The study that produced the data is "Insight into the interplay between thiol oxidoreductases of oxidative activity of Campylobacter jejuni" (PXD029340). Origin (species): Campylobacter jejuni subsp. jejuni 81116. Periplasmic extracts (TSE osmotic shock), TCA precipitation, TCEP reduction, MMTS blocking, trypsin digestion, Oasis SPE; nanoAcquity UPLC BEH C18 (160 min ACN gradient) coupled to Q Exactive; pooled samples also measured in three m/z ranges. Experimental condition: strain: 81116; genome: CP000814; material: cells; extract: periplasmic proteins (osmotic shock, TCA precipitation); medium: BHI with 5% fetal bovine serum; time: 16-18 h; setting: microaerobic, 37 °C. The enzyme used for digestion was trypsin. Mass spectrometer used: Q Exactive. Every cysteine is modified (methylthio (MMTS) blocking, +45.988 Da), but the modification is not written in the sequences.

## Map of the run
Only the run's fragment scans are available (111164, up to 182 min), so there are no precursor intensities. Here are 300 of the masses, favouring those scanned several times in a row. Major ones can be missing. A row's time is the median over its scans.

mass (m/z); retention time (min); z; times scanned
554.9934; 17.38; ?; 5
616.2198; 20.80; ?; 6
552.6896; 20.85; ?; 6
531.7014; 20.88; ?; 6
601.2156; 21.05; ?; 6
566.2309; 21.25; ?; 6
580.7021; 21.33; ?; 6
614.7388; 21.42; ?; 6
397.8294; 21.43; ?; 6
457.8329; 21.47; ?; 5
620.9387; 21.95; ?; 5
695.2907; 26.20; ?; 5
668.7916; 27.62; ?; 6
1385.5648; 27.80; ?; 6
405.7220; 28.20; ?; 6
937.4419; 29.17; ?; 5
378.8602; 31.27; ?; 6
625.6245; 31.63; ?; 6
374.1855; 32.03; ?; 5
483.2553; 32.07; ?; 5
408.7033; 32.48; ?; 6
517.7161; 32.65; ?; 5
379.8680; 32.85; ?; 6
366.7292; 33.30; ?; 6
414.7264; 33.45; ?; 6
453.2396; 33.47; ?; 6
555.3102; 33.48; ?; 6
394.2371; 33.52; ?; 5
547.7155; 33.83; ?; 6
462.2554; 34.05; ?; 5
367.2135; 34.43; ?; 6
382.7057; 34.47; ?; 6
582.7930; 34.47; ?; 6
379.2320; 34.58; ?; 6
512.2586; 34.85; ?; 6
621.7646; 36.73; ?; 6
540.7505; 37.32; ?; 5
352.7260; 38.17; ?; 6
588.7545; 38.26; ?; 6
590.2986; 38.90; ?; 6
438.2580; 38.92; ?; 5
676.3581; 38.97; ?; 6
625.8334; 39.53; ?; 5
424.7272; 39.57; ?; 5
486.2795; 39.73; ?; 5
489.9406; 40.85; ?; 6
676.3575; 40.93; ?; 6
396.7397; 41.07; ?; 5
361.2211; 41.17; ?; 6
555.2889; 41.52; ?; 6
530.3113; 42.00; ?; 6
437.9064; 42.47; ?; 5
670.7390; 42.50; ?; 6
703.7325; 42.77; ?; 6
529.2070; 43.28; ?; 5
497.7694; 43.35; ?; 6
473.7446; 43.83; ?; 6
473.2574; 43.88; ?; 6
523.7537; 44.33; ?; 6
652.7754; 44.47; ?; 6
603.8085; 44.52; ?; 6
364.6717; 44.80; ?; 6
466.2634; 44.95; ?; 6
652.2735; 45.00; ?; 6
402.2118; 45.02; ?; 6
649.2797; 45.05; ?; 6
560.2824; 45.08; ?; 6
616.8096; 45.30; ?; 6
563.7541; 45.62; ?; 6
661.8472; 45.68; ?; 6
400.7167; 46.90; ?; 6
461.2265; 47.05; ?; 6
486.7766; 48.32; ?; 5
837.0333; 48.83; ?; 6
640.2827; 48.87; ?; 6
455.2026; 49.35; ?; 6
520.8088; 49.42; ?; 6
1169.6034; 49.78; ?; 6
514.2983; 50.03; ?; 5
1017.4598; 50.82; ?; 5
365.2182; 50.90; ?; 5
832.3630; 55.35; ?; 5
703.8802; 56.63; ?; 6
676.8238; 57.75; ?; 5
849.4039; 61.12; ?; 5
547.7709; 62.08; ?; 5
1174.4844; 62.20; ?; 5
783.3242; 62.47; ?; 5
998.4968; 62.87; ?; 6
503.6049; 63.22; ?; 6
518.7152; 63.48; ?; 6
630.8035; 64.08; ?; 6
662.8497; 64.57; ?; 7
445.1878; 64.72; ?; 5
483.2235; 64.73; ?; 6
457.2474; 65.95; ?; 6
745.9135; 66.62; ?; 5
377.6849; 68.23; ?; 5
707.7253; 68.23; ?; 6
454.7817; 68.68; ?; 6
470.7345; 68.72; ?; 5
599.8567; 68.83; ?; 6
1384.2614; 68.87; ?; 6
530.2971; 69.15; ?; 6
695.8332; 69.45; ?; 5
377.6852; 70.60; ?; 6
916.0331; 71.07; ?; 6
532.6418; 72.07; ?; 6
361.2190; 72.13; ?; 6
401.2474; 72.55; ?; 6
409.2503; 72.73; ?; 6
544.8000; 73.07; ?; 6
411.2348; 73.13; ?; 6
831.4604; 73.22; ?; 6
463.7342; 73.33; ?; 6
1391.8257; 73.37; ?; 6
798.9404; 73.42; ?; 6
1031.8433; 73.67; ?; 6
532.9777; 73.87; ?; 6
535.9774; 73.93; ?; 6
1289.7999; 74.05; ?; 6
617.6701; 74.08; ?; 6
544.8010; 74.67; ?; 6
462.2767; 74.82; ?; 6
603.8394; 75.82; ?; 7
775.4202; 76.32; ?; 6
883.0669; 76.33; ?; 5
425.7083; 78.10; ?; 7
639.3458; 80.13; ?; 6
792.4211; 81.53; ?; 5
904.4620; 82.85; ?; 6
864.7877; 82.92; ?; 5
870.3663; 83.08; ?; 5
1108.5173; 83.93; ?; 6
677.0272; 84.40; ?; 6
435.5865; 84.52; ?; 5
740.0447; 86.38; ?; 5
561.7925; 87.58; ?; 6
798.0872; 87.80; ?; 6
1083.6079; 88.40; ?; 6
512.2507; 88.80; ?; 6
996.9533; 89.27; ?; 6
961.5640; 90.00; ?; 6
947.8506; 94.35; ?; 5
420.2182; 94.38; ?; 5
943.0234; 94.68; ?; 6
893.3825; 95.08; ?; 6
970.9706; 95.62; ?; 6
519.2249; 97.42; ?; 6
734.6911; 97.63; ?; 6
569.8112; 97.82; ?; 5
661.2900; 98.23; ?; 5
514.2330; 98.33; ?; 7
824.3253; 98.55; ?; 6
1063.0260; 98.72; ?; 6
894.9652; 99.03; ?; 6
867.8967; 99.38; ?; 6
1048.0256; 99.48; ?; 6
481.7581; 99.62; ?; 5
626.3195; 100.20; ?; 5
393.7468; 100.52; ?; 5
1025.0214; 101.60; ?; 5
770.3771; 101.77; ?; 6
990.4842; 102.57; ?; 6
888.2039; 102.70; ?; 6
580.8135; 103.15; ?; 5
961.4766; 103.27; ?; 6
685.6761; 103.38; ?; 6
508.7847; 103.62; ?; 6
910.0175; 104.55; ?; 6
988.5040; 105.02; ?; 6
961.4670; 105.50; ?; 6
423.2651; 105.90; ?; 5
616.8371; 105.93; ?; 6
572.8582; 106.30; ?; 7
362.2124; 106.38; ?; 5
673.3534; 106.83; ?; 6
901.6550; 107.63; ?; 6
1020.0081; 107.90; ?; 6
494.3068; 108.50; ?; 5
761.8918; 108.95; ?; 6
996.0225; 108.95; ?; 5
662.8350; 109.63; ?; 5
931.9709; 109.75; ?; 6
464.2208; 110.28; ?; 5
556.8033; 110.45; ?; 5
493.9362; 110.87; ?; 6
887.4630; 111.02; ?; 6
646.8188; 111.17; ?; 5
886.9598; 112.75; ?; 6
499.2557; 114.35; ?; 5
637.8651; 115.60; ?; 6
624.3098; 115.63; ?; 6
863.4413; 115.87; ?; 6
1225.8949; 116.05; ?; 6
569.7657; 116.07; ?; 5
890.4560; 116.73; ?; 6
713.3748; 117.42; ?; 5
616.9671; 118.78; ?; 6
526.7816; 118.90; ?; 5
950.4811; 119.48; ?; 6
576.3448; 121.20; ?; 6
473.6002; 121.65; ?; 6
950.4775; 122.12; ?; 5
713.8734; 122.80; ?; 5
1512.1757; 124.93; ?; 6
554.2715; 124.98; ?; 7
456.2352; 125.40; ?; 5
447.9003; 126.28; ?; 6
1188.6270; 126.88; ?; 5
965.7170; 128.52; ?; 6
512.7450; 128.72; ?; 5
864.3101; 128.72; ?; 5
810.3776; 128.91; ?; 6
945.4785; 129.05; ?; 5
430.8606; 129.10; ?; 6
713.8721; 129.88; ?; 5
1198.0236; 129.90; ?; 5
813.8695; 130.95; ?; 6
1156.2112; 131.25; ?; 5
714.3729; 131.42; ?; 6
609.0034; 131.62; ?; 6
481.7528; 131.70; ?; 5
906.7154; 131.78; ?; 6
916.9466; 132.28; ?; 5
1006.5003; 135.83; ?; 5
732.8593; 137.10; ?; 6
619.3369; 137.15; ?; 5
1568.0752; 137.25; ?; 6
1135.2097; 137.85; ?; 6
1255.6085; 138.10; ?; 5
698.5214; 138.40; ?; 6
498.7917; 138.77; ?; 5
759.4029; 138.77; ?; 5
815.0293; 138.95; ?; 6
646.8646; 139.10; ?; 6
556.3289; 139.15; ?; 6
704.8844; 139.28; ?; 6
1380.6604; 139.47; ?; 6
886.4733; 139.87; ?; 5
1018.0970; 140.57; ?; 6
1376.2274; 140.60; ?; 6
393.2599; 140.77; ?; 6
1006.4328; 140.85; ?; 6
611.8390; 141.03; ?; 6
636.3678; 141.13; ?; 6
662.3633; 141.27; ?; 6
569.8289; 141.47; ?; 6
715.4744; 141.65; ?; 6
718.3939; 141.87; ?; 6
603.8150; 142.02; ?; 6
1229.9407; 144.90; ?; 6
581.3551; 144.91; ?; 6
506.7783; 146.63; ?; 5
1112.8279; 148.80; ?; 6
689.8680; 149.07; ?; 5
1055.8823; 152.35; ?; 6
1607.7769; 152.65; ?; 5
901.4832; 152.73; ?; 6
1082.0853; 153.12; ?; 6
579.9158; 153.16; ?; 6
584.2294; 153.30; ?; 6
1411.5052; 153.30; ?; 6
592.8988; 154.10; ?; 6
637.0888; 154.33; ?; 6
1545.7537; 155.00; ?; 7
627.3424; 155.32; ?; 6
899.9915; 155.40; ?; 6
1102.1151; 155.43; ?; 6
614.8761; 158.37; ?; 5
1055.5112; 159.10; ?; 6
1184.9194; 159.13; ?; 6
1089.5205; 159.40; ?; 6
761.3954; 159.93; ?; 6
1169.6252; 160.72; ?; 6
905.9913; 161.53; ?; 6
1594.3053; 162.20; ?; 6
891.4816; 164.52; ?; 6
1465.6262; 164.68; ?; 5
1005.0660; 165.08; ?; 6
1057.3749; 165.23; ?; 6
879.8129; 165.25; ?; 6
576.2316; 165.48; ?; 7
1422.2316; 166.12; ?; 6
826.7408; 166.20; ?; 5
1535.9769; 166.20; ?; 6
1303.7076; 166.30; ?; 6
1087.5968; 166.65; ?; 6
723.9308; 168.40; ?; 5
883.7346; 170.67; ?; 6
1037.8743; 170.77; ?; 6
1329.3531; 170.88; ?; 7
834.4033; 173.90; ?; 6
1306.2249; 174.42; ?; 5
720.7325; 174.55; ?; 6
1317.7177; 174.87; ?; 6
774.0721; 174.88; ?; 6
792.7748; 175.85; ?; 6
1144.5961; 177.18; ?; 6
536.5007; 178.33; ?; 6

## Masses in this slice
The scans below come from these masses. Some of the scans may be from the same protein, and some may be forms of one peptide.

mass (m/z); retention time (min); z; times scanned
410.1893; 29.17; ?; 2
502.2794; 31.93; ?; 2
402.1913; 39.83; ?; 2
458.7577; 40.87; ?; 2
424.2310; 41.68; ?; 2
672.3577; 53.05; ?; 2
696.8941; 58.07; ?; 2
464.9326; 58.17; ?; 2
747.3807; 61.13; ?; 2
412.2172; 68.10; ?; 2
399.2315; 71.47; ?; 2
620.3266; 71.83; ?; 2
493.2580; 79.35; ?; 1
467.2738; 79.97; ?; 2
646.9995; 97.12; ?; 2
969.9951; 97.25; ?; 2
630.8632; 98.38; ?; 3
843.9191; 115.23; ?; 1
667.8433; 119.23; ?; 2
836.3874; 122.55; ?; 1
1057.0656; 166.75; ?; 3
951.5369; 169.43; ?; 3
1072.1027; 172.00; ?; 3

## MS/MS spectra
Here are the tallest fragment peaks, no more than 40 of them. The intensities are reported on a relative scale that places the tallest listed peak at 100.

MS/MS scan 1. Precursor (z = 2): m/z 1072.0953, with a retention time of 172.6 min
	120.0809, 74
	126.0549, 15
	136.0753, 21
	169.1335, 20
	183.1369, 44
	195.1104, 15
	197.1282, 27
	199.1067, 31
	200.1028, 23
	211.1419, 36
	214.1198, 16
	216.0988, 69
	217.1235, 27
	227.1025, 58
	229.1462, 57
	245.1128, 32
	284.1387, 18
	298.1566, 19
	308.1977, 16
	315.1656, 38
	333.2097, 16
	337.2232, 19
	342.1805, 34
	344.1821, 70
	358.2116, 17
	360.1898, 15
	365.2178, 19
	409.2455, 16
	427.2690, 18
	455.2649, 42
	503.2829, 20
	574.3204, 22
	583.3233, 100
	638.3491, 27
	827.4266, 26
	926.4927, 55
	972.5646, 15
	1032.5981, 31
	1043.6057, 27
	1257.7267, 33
What each peak is:
b2: 216.0988
b3: 315.1656
y4: 503.2829
y5: 574.3204
y9: 972.5646
y10: 1043.6057
y12: 1257.7267
Match: SQVLEESITLAITALANELK
Estimated confidence: probable
From: Pyridoxal phosphate-dependent aminotransferase (JYC20_000820, A0AAN3CJY7)

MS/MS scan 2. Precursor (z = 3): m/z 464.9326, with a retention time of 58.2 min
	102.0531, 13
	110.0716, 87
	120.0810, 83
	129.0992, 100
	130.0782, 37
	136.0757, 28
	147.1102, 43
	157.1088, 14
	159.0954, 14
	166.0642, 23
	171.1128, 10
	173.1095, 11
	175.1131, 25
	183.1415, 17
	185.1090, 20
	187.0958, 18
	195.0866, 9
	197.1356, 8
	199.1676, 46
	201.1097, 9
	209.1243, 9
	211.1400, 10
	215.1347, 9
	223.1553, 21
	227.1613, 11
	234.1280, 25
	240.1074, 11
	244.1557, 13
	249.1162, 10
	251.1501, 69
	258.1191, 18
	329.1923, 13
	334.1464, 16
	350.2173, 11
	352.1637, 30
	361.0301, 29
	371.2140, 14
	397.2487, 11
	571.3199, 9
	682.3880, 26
What each peak is:
H immonium: 110.0716
y1: 147.1102
y3: 397.2487
y6: 682.3880
Match: IIQEINPSTHLK
Estimated confidence: probable
From: Aminopeptidase P family protein (BG735_02020, A0A5T0PYZ8)

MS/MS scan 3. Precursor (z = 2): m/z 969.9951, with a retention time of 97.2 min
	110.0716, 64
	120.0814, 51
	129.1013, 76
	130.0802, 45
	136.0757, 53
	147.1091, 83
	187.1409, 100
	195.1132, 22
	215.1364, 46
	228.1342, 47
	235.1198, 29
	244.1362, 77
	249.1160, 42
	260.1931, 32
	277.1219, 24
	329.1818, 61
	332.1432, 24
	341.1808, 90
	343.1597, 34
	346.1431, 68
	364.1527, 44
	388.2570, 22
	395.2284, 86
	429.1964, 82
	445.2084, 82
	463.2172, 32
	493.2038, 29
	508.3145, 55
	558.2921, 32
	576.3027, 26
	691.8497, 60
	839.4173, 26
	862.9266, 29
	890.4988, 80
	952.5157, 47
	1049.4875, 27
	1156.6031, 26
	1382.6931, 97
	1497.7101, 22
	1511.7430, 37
What each peak is:
H immonium: 110.0716
y1-H2O: 129.1013
Y immonium: 136.0757
a2: 187.1409
b2: 215.1364
y2: 260.1931
b3: 329.1818
int(NLD): 343.1597
y4: 388.2570
int(EIYG): 463.2172
int(PEHE): 493.2038
y12^2: 691.8497
y15^2: 862.9266
y8: 890.4988
b9: 1049.4875
y10: 1156.6031
y12: 1382.6931
y13: 1497.7101
Match: TINLDPEHEPEIYGAIK
Estimated confidence: confident
From: Phosphoenolpyruvate carboxykinase (ATP) (pckA, A8FLY1)

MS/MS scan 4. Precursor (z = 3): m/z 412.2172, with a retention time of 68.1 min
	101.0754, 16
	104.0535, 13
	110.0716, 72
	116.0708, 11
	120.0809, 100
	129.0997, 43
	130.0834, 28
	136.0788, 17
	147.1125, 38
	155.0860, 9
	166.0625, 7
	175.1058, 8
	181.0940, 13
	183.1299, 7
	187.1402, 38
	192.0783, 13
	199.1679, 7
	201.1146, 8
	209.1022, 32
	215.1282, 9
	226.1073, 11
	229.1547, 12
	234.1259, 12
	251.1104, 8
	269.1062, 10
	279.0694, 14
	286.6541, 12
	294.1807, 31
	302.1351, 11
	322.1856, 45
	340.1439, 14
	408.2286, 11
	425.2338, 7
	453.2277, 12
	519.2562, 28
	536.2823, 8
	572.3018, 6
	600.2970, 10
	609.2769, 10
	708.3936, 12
What each peak is:
M immonium: 104.0535
H immonium: 110.0716
F immonium: 120.0809
y1: 147.1125
int(AH): 209.1022
int(HM): 269.1062
y2: 294.1807
b3: 322.1856
int(AHM): 340.1439
y3: 408.2286
a4: 425.2338
b4: 453.2277
y4-NH3: 519.2562
y4: 536.2823
a5: 572.3018
b5: 600.2970
Match: LAHMFVQNFK
Estimated confidence: confident
From: Phosphoenolpyruvate carboxykinase (ATP) (pckA, A8FLY1)

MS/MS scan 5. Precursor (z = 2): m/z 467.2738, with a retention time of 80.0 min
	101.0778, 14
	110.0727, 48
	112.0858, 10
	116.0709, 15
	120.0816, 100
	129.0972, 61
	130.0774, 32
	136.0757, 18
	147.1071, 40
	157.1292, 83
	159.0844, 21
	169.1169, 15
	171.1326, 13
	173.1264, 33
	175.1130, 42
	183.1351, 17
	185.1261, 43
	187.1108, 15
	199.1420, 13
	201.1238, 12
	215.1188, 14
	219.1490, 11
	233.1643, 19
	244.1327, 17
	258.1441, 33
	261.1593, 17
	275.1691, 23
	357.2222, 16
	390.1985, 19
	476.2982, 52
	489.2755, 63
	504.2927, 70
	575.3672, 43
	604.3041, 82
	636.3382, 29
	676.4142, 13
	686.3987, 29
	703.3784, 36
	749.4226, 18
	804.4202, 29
What each peak is:
F immonium: 120.0816
b2: 185.1261
y2-NH3: 258.1441
y2: 275.1691
y3: 390.1985
y4: 489.2755
y5: 636.3382
y6: 749.4226
Match: ALLFVDQK
Estimated confidence: confident
From: Aminopeptidase P family protein (BG735_02020, A0A5T0PYZ8)

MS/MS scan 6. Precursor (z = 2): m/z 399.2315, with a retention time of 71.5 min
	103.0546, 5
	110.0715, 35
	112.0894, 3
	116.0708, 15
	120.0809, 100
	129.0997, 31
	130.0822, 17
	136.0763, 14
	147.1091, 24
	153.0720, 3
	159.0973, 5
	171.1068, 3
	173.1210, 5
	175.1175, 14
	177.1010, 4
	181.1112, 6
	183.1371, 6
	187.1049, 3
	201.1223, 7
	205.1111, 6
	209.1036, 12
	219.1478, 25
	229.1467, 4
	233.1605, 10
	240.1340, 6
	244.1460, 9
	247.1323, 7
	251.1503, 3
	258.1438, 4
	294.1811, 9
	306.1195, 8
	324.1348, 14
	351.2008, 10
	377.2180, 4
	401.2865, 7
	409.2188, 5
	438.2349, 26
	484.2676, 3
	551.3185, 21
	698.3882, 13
What each peak is:
F immonium: 120.0809
int(IS): 201.1223
a2: 219.1478
int(ISG-H2O): 240.1340
int(ISG): 258.1438
y2: 294.1811
y3: 351.2008
y4: 438.2349
y5: 551.3185
y6: 698.3882
Match: VFISGFK
Estimated confidence: probable
From: Aminopeptidase P family protein (BG735_02020, A0A5T0PYZ8)

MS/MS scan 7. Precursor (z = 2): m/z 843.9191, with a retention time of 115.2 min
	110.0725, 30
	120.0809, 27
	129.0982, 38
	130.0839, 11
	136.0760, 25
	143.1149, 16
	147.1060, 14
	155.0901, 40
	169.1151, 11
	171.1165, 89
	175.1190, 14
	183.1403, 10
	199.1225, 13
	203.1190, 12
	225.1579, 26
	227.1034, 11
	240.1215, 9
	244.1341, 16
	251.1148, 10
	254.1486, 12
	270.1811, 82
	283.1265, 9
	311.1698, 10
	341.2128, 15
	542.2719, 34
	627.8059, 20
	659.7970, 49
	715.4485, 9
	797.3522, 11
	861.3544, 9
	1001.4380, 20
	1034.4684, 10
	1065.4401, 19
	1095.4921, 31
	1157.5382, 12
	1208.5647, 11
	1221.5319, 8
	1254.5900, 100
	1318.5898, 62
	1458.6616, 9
What each peak is:
F immonium: 120.0809
Y immonium: 136.0760
y1: 175.1190
int(VPG): 254.1486
b3: 270.1811
int(PGVG): 311.1698
y4: 542.2719
y12^2: 659.7970
y7-CH4SO: 797.3522
y7: 861.3544
y9: 1065.4401
y11-CH4SO: 1157.5382
y11: 1221.5319
y12-CH4SO: 1254.5900
y12: 1318.5898
Match: VAVVPGVGFGM(ox)DGYFR
Estimated confidence: probable
From: Pyridoxal phosphate-dependent aminotransferase (JYC20_000820, A0AAN3CJY7)

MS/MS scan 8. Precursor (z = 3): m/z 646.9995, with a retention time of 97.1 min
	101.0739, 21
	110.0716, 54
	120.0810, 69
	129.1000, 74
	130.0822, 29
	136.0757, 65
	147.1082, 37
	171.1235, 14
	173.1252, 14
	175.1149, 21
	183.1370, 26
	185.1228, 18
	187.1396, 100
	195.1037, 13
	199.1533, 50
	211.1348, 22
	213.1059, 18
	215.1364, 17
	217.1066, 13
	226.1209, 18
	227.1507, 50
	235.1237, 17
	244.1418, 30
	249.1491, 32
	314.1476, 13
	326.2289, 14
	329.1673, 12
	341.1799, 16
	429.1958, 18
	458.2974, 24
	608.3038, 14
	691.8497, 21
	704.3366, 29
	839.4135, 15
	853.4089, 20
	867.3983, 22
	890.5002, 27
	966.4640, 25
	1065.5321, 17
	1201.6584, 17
Same neutral mass as scan 3, at another charge and at about the same time. The peaks in common include that scan's b2, y8 and y12^2.
What each peak is:
H immonium: 110.0716
Y immonium: 136.0757
b2: 215.1364
y12^2: 691.8497
y8: 890.5002
Match: TINLDPEHEPEIYGAIK
Estimated confidence: possible
From: Phosphoenolpyruvate carboxykinase (ATP) (pckA, A8FLY1), if the peptide is right

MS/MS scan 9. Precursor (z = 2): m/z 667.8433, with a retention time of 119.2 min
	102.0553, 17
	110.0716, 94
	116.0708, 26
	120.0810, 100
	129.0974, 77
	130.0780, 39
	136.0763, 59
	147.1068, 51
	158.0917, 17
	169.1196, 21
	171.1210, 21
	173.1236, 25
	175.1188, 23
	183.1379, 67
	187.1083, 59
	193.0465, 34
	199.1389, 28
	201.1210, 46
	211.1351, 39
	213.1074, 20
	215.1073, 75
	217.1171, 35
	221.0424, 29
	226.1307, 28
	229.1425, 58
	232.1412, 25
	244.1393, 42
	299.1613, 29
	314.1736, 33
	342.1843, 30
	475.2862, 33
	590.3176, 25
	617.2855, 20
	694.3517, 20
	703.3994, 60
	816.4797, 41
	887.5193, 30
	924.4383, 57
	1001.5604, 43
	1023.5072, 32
What each peak is:
a2: 193.0465
y2-NH3: 201.1210
b2: 221.0424
y5: 475.2862
y6: 590.3176
y7: 703.3994
y8: 816.4797
y9: 887.5193
y10: 1001.5604
Match: ACINAILDGSIAK
Estimated confidence: confident
From: Phosphoenolpyruvate carboxykinase (ATP) (pckA, A8FLY1)

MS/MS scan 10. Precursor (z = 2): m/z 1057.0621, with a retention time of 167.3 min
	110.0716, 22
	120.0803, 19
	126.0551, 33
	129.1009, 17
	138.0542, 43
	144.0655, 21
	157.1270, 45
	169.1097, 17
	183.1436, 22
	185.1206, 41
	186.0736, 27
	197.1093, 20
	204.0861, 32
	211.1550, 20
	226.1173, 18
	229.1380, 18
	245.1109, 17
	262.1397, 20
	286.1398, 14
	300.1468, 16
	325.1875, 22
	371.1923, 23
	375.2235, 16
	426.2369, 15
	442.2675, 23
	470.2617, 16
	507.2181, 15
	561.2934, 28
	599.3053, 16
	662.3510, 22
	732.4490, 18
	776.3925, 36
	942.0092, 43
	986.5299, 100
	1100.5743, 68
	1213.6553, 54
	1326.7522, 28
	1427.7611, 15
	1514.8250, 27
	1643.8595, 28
What each peak is:
y1-H2O: 129.1009
y2-NH3: 245.1109
y2: 262.1397
int(EGV): 286.1398
int(LNP): 325.1875
b4: 371.1923
y3: 375.2235
int(PINT): 426.2369
a5: 442.2675
b5: 470.2617
b6: 599.3053
y5: 662.3510
y6: 776.3925
y8: 986.5299
y9: 1100.5743
y10: 1213.6553
y11: 1326.7522
y13: 1514.8250
y14: 1643.8595
Match: ALEGVESTLLNPINTWLDK
Estimated confidence: confident
From: Phosphoenolpyruvate carboxykinase (ATP) (pckA, A8FLY1)

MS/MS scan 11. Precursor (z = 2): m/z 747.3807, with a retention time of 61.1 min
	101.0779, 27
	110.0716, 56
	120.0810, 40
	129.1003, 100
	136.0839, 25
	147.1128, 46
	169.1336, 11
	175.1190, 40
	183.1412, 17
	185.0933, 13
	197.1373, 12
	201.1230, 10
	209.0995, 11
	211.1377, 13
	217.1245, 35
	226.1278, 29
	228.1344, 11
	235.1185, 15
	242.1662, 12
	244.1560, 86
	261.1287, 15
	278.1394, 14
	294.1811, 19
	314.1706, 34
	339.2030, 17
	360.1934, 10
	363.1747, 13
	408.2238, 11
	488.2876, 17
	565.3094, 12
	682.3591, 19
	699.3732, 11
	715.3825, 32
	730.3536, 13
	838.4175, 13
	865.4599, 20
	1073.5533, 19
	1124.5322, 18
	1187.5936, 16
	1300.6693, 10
Relative to scan 4, this peptide measures about 259.12 Da heavier. Recurring here: scan 4's y1, y2 and y3.
What each peak is:
H immonium: 110.0716
F immonium: 120.0810
y1: 147.1128
y2: 294.1811
b3-H2O: 339.2030
y3: 408.2238
b5: 565.3094
precursor-CH4SO^2: 715.3825
y7-CH4SO: 865.4599
y9-CH4SO: 1073.5533
Match: DKLAHM(ox)FVQNFK
Estimated confidence: probable
From: Phosphoenolpyruvate carboxykinase (ATP) (pckA, A8FLY1)

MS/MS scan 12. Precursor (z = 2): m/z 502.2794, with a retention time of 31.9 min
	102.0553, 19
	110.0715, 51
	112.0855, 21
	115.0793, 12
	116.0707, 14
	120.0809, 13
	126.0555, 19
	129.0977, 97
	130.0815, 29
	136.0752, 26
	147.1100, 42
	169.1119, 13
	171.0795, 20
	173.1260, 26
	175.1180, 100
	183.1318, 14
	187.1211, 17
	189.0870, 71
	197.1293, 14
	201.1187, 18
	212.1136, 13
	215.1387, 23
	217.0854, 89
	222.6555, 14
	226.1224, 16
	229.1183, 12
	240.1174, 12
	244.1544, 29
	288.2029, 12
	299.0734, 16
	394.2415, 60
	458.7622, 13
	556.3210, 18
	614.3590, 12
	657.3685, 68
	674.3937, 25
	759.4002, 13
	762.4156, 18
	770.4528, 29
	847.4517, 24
What each peak is:
E immonium: 102.0553
R-NH3 immonium: 112.0855
y1: 175.1180
a2: 189.0870
int(IT-H2O): 197.1293
int(IT): 215.1387
y6^2: 394.2415
y7^2: 458.7622
y4-NH3: 556.3210
y5-NH3: 657.3685
y5: 674.3937
y6-NH3: 770.4528
Match: SEITELRR
Estimated confidence: confident
From: Keratin, type I cytoskeletal 10 (KRT10, P13645, Homo sapiens) (or a close relative), a common contaminant

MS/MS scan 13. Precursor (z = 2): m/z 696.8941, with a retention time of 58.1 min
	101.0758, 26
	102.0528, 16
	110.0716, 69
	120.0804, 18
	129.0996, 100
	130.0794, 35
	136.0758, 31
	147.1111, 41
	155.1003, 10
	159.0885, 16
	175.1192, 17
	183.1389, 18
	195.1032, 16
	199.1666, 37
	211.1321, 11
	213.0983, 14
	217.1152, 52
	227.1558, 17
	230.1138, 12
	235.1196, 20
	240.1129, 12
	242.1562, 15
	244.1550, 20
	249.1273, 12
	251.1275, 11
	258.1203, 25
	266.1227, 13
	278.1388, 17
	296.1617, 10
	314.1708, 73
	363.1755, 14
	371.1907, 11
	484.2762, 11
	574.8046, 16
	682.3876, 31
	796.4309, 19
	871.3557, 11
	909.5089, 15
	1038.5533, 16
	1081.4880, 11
What each peak is:
H immonium: 110.0716
y1: 147.1111
int(IQE): 371.1907
b4: 484.2762
y10-H2O^2: 574.8046
y6: 682.3876
y7: 796.4309
y8: 909.5089
y9: 1038.5533
Match: IIQEINPSTHLK
Estimated confidence: probable
From: Aminopeptidase P family protein (BG735_02020, A0A5T0PYZ8)

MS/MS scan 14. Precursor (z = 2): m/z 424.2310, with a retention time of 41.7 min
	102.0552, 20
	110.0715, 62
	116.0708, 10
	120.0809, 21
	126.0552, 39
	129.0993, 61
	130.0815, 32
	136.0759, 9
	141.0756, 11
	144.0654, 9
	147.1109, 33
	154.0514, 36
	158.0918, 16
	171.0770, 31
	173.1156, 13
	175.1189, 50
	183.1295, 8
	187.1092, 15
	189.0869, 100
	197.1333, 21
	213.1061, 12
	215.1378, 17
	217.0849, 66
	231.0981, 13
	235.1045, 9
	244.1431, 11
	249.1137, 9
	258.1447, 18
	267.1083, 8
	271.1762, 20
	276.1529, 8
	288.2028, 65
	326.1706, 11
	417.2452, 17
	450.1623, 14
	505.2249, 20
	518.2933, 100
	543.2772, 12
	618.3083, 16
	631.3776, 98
What each peak is:
E immonium: 102.0552
y1-NH3: 158.0918
y1: 175.1189
a2: 189.0869
int(IT): 215.1378
b2: 217.0849
int(TE): 231.0981
y2-NH3: 271.1762
y2: 288.2028
y3: 417.2452
y4: 518.2933
y5: 631.3776
Match: SEITELR
Estimated confidence: probable
From: Keratin, type I cytoskeletal 10 (KRT10, P13645, Homo sapiens) (or a close relative), a common contaminant

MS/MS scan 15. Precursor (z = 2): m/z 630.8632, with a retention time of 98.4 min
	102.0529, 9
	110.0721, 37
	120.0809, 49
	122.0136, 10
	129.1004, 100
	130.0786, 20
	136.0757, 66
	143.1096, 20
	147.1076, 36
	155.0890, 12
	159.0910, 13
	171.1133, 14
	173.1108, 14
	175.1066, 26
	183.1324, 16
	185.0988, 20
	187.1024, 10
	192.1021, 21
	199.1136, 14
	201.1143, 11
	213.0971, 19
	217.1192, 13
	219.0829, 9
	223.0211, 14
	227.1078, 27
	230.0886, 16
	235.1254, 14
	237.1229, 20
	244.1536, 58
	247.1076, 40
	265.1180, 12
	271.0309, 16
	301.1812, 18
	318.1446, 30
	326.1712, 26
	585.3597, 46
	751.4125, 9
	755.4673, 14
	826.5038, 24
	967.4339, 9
What each peak is:
Y immonium: 136.0757
a2: 237.1229
b2-H2O: 247.1076
b2: 265.1180
b3-H2O: 318.1446
int(PEV): 326.1712
y5: 585.3597
y7: 755.4673
y8: 826.5038
Match: YTAVAGIPEVLK
Estimated confidence: probable
From: Pyridoxal phosphate-dependent aminotransferase (JYC20_000820, A0AAN3CJY7)

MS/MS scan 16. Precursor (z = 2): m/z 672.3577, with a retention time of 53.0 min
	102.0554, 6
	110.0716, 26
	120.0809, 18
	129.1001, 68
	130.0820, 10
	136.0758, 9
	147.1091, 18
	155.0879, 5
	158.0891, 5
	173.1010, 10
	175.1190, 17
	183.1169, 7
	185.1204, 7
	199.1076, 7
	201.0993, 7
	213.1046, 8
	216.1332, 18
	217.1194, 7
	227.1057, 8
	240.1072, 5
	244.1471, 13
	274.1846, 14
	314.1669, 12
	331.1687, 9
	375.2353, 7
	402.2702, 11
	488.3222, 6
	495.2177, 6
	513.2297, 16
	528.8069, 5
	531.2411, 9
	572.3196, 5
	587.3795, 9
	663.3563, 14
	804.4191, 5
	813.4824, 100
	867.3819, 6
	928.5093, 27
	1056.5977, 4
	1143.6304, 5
What each peak is:
a1: 102.0554
y1: 175.1190
int(SK): 216.1332
y3: 375.2353
y4: 488.3222
b5-H2O: 513.2297
y9^2: 528.8069
b5: 531.2411
y10^2: 572.3196
y5: 587.3795
precursor-H2O^2: 663.3563
y7: 813.4824
y8: 928.5093
y9: 1056.5977
y10: 1143.6304
Match: EASKDPEVISIR
Estimated confidence: probable
From: Polyphosphate kinase (ppk, A8FN39)

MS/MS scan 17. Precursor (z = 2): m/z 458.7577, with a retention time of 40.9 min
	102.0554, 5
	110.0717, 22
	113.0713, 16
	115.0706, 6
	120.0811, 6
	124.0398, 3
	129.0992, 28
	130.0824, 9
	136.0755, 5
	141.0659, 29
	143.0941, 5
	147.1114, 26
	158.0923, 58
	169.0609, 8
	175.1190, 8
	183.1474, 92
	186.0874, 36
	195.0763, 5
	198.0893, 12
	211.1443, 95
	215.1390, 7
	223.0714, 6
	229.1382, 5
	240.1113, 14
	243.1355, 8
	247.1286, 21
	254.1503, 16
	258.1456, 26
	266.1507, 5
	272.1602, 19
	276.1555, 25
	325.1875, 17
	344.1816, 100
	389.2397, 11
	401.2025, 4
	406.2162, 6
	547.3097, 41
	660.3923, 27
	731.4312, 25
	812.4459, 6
What each peak is:
E immonium: 102.0554
y1: 147.1114
a2: 158.0923
b2-NH3: 169.0609
b2: 186.0874
int(AIS-H2O): 254.1503
y2-H2O: 258.1456
int(AIS): 272.1602
y2: 276.1555
y3: 389.2397
int(SAIE): 401.2025
y5: 547.3097
y6: 660.3923
y7: 731.4312
Match: NAAISAIEK
Estimated confidence: confident
From: Pyridoxal phosphate-dependent aminotransferase (JYC20_000820, A0AAN3CJY7)

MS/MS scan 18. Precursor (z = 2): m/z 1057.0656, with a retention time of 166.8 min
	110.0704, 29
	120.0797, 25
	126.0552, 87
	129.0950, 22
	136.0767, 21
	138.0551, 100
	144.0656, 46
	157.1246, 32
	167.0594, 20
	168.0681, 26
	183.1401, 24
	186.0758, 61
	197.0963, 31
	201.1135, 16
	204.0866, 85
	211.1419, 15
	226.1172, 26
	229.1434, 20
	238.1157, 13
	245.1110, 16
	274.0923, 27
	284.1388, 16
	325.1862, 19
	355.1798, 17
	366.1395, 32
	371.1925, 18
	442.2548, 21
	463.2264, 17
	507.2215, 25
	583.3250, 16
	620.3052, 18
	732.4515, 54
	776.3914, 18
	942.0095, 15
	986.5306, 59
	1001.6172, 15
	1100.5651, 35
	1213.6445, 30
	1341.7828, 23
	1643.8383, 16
Same precursor as scan 10. Shared peaks include scan 10's b4, y6, y8, y9, y10 and y14.
What each peak is:
y2-NH3: 245.1110
b4: 371.1925
y6: 776.3914
y8: 986.5306
y9: 1100.5651
y10: 1213.6445
y14: 1643.8383
Match: ALEGVESTLLNPINTWLDK
Estimated confidence: probable
From: Phosphoenolpyruvate carboxykinase (ATP) (pckA, A8FLY1)

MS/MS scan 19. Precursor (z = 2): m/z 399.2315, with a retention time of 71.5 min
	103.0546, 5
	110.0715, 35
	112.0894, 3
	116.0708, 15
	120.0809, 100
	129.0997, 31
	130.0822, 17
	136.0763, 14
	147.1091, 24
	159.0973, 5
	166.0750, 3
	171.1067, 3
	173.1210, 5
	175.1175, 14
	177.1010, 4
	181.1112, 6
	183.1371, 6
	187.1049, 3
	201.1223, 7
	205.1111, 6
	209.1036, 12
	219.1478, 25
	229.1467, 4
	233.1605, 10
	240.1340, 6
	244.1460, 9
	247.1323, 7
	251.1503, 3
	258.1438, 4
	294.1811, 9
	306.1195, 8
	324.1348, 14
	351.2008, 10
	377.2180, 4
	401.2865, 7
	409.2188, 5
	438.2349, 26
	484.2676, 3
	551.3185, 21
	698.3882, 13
Same precursor as scan 6 and at about the same time. Shared peaks include that scan's y2, y3, y4, y5 and y6.
What each peak is:
F immonium: 120.0809
int(IS): 201.1223
a2: 219.1478
int(ISG-H2O): 240.1340
int(ISG): 258.1438
y2: 294.1811
y3: 351.2008
y4: 438.2349
y5: 551.3185
y6: 698.3882
Match: VFISGFK
Estimated confidence: probable
From: Aminopeptidase P family protein (BG735_02020, A0A5T0PYZ8)

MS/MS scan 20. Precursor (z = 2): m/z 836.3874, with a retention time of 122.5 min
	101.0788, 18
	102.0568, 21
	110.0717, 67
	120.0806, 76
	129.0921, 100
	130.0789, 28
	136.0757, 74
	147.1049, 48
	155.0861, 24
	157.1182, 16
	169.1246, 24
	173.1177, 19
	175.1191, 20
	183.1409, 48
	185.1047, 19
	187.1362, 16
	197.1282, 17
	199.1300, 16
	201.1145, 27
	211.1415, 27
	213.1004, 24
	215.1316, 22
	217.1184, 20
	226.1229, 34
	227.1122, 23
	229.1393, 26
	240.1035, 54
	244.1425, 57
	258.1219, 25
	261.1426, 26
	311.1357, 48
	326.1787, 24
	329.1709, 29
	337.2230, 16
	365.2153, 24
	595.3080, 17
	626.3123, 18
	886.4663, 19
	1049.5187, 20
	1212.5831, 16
What each peak is:
a1: 102.0568
F immonium: 120.0806
Y immonium: 136.0757
b3-H2O: 311.1357
y6: 626.3123
y8: 886.4663
y9: 1049.5187
y10: 1212.5831
Match: EQAMYYFLSGYTAK
Estimated confidence: likely
From: Phosphoenolpyruvate carboxykinase (ATP) (pckA, A8FLY1), if the peptide is right

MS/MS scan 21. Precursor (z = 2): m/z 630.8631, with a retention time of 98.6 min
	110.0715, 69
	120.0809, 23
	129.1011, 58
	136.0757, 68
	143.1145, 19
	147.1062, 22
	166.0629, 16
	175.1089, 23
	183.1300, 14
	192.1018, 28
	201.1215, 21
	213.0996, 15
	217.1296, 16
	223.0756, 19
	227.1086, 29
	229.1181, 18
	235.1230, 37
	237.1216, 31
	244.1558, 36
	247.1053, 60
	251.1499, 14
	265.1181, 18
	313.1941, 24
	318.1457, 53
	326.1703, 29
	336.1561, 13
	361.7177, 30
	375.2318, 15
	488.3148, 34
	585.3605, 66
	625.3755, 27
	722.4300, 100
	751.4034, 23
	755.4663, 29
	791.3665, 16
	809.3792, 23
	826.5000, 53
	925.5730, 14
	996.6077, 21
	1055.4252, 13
The same precursor as scan 15 and at about the same time. Shared peaks include scan 15's b2, y5, y7 and y8.
What each peak is:
y1-H2O: 129.1011
Y immonium: 136.0757
a2: 237.1216
b2-H2O: 247.1053
b2: 265.1181
b3-H2O: 318.1457
int(PEV): 326.1703
b3: 336.1561
y5: 585.3605
y7: 755.4663
y8: 826.5000
y9: 925.5730
y10: 996.6077
Match: YTAVAGIPEVLK
Estimated confidence: confident
From: Pyridoxal phosphate-dependent aminotransferase (JYC20_000820, A0AAN3CJY7)

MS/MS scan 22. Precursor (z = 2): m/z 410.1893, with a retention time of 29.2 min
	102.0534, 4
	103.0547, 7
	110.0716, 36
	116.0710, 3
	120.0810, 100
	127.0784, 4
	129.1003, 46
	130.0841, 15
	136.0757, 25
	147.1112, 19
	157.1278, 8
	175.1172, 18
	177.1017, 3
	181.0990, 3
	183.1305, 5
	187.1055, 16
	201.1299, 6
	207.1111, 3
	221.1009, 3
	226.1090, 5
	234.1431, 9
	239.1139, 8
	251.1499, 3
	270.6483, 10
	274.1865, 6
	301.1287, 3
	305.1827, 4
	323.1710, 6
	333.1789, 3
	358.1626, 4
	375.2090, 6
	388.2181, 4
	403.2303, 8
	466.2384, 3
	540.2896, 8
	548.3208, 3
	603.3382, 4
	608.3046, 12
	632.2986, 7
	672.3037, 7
What each peak is:
F immonium: 120.0810
y1-NH3: 130.0841
Y immonium: 136.0757
y1: 147.1112
a2: 177.1017
y2: 234.1431
y3: 305.1827
y4-CH4SO: 388.2181
y6-CH4SO: 608.3046
y6: 672.3037
Match: FGYM(ox)ASK
Estimated confidence: confident
From: Pyridoxal phosphate-dependent aminotransferase (JYC20_000820, A0AAN3CJY7)

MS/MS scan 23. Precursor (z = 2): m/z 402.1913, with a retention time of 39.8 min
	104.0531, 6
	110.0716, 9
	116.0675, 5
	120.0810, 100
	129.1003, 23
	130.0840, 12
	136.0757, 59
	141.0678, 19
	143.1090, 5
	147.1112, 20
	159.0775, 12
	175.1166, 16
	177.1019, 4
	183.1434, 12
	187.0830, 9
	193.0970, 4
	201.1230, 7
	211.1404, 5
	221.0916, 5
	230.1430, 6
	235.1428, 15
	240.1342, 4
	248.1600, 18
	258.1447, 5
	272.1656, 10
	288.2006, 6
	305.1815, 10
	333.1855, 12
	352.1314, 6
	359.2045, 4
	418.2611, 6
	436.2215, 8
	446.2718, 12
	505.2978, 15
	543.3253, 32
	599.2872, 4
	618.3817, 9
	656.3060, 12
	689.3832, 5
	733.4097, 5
Compared with scan 22, the neutral mass is about 16.00 Da lighter. Shared peaks include that scan's y1 and y3. Moved by the same mass: scan 22's y6 to 656.3060.
What each peak is:
M immonium: 104.0531
F immonium: 120.0810
y1-H2O: 129.1003
y1-NH3: 130.0840
Y immonium: 136.0757
y1: 147.1112
int(AS): 159.0775
a2: 177.1019
int(GY-CO): 193.0970
int(GY): 221.0916
y3: 305.1815
int(GYM): 352.1314
y4: 436.2215
y5: 599.2872
y6: 656.3060
Match: FGYMASK
Estimated confidence: confident
From: Pyridoxal phosphate-dependent aminotransferase (JYC20_000820, A0AAN3CJY7)

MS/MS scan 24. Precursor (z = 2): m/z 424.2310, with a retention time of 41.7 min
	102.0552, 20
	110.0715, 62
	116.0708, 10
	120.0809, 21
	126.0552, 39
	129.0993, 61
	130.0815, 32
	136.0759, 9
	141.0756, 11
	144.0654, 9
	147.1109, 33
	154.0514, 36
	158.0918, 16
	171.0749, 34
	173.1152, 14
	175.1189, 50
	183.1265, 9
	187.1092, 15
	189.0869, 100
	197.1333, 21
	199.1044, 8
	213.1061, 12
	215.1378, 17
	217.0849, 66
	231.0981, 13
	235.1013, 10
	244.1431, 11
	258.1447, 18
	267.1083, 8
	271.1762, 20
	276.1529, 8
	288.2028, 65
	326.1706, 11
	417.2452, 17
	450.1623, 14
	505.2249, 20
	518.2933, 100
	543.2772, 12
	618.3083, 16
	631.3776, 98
The same precursor as scan 14 and at about the same time. Recurring here: that scan's b2, y1, y2, y3, y4 and y5.
What each peak is:
E immonium: 102.0552
y1-NH3: 158.0918
y1: 175.1189
a2: 189.0869
int(IT): 215.1378
b2: 217.0849
int(TE): 231.0981
y2-NH3: 271.1762
y2: 288.2028
y3: 417.2452
y4: 518.2933
y5: 631.3776
Match: SEITELR
Estimated confidence: probable
From: Keratin, type I cytoskeletal 10 (KRT10, P13645, Homo sapiens) (or a close relative), a common contaminant

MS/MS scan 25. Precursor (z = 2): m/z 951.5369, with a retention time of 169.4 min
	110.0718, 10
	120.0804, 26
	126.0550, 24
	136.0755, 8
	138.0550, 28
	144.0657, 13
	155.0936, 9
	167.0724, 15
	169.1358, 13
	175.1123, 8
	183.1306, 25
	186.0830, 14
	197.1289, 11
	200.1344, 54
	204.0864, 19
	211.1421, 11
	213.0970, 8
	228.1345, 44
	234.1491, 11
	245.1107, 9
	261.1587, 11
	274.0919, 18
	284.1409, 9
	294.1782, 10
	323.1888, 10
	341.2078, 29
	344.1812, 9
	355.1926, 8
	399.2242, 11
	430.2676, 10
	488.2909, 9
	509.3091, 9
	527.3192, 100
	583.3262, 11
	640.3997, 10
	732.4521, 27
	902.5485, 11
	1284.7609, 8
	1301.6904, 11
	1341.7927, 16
What each peak is:
F immonium: 120.0804
b2: 228.1345
y2: 234.1491
y4: 430.2676
b4: 488.2909
y5-H2O: 509.3091
y5: 527.3192
y6: 640.3997
y13: 1301.6904
Match: NIIFLSADAFGILPPVSK
Estimated confidence: probable
From: Phosphoenolpyruvate carboxykinase (ATP) (pckA, A8FLY1)

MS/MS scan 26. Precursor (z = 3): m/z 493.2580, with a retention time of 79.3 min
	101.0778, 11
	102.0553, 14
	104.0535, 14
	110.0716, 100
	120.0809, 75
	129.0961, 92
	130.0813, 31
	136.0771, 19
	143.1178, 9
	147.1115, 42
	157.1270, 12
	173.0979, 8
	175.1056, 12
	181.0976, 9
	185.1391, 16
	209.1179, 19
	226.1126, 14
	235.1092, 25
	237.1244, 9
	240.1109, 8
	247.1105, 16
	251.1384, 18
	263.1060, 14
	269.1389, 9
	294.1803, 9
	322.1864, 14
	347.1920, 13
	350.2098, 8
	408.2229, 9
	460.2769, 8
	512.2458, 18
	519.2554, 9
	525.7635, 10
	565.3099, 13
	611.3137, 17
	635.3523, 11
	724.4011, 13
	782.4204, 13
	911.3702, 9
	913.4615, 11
Against scan 11, the neutral mass is about 15.99 Da lighter. Recurring here: scan 11's b5, y1, y2 and y3.
What each peak is:
M immonium: 104.0535
H immonium: 110.0716
F immonium: 120.0809
y1: 147.1115
y2: 294.1803
int(LAH): 322.1864
y3: 408.2229
y4-NH3: 519.2554
y8^2: 525.7635
b5: 565.3099
y5: 635.3523
y6: 782.4204
y7: 913.4615
Match: DKLAHMFVQNFK
Estimated confidence: confident
From: Phosphoenolpyruvate carboxykinase (ATP) (pckA, A8FLY1)

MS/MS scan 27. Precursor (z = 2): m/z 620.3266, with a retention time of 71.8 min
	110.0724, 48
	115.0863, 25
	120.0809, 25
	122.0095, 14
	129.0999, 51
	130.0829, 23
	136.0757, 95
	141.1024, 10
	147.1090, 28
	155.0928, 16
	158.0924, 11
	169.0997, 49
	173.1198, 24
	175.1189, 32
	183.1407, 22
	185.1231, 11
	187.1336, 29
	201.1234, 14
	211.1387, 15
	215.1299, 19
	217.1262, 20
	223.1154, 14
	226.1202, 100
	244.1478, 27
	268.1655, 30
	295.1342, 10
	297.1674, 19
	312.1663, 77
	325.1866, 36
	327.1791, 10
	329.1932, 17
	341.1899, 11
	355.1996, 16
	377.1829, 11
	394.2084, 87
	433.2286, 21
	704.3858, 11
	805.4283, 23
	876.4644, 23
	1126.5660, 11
What each peak is:
Y immonium: 136.0757
b2: 201.1234
y7-H2O^2: 394.2084
y6: 704.3858
y7: 805.4283
y8: 876.4644
y10: 1126.5660
Match: LSYATSDELIK
Estimated confidence: confident
From: Pyridoxal phosphate-dependent aminotransferase (JYC20_000820, A0AAN3CJY7)

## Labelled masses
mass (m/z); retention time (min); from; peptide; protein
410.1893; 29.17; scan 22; FGYM(ox)ASK; Pyridoxal phosphate-dependent aminotransferase (A0AAN3CJY7)
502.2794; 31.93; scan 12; SEITELRR; KRT10 of Homo sapiens (or a close relative), a contaminant
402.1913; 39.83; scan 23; FGYMASK; Pyridoxal phosphate-dependent aminotransferase (A0AAN3CJY7)
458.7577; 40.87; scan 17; NAAISAIEK; Pyridoxal phosphate-dependent aminotransferase (A0AAN3CJY7)
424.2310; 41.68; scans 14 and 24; SEITELR; KRT10 of Homo sapiens (or a close relative), a contaminant
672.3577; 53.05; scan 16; EASKDPEVISIR; ppk
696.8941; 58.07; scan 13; IIQEINPSTHLK; Aminopeptidase P family protein (A0A5T0PYZ8)
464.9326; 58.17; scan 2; IIQEINPSTHLK; Aminopeptidase P family protein (A0A5T0PYZ8)
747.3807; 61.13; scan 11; DKLAHM(ox)FVQNFK; pckA
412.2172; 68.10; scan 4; LAHMFVQNFK; pckA
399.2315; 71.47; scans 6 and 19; VFISGFK; Aminopeptidase P family protein (A0A5T0PYZ8)
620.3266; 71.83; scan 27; LSYATSDELIK; Pyridoxal phosphate-dependent aminotransferase (A0AAN3CJY7)
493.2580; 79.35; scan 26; DKLAHMFVQNFK; pckA
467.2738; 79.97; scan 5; ALLFVDQK; Aminopeptidase P family protein (A0A5T0PYZ8)
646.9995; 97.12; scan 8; TINLDPEHEPEIYGAIK (uncertain); pckA, if the peptide is right
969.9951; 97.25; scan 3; TINLDPEHEPEIYGAIK; pckA
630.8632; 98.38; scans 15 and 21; YTAVAGIPEVLK; Pyridoxal phosphate-dependent aminotransferase (A0AAN3CJY7)
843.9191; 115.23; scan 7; VAVVPGVGFGM(ox)DGYFR; Pyridoxal phosphate-dependent aminotransferase (A0AAN3CJY7)
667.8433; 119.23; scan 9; ACINAILDGSIAK; pckA
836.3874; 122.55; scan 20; EQAMYYFLSGYTAK (uncertain); pckA, if the peptide is right
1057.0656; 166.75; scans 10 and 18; ALEGVESTLLNPINTWLDK; pckA
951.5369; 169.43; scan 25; NIIFLSADAFGILPPVSK; pckA
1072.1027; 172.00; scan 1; SQVLEESITLAITALANELK; Pyridoxal phosphate-dependent aminotransferase (A0AAN3CJY7)

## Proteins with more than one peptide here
- Scans 1, 7, 15, 17, 21, 22, 23 and 27: 6 peptides of Pyridoxal phosphate-dependent aminotransferase (JYC20_000820, A0AAN3CJY7). These scans cover residues 6-25, 49-57, 62-73, 245-251 and 349-375 of its 389 residues.
- Scans 2, 5, 6, 13 and 19: 3 peptides of Aminopeptidase P family protein (BG735_02020, A0A5T0PYZ8). These scans cover residues 44-50, 220-227 and 283-294 of its 596 residues.
- Scans 3, 4, 9, 10, 11, 18, 25 and 26: 6 peptides of Phosphoenolpyruvate carboxykinase (ATP) (pckA, A8FLY1). These scans cover residues 270-286, 336-353, 441-453, 469-487 and 495-506 of its 524 residues. Scans 8 and 20 may belong here too.
- Scans 12, 14 and 24: 2 peptides of Keratin, type I cytoskeletal 10 (KRT10, P13645, Homo sapiens), a common contaminant. These scans cover residues 363-370 of its 584 residues.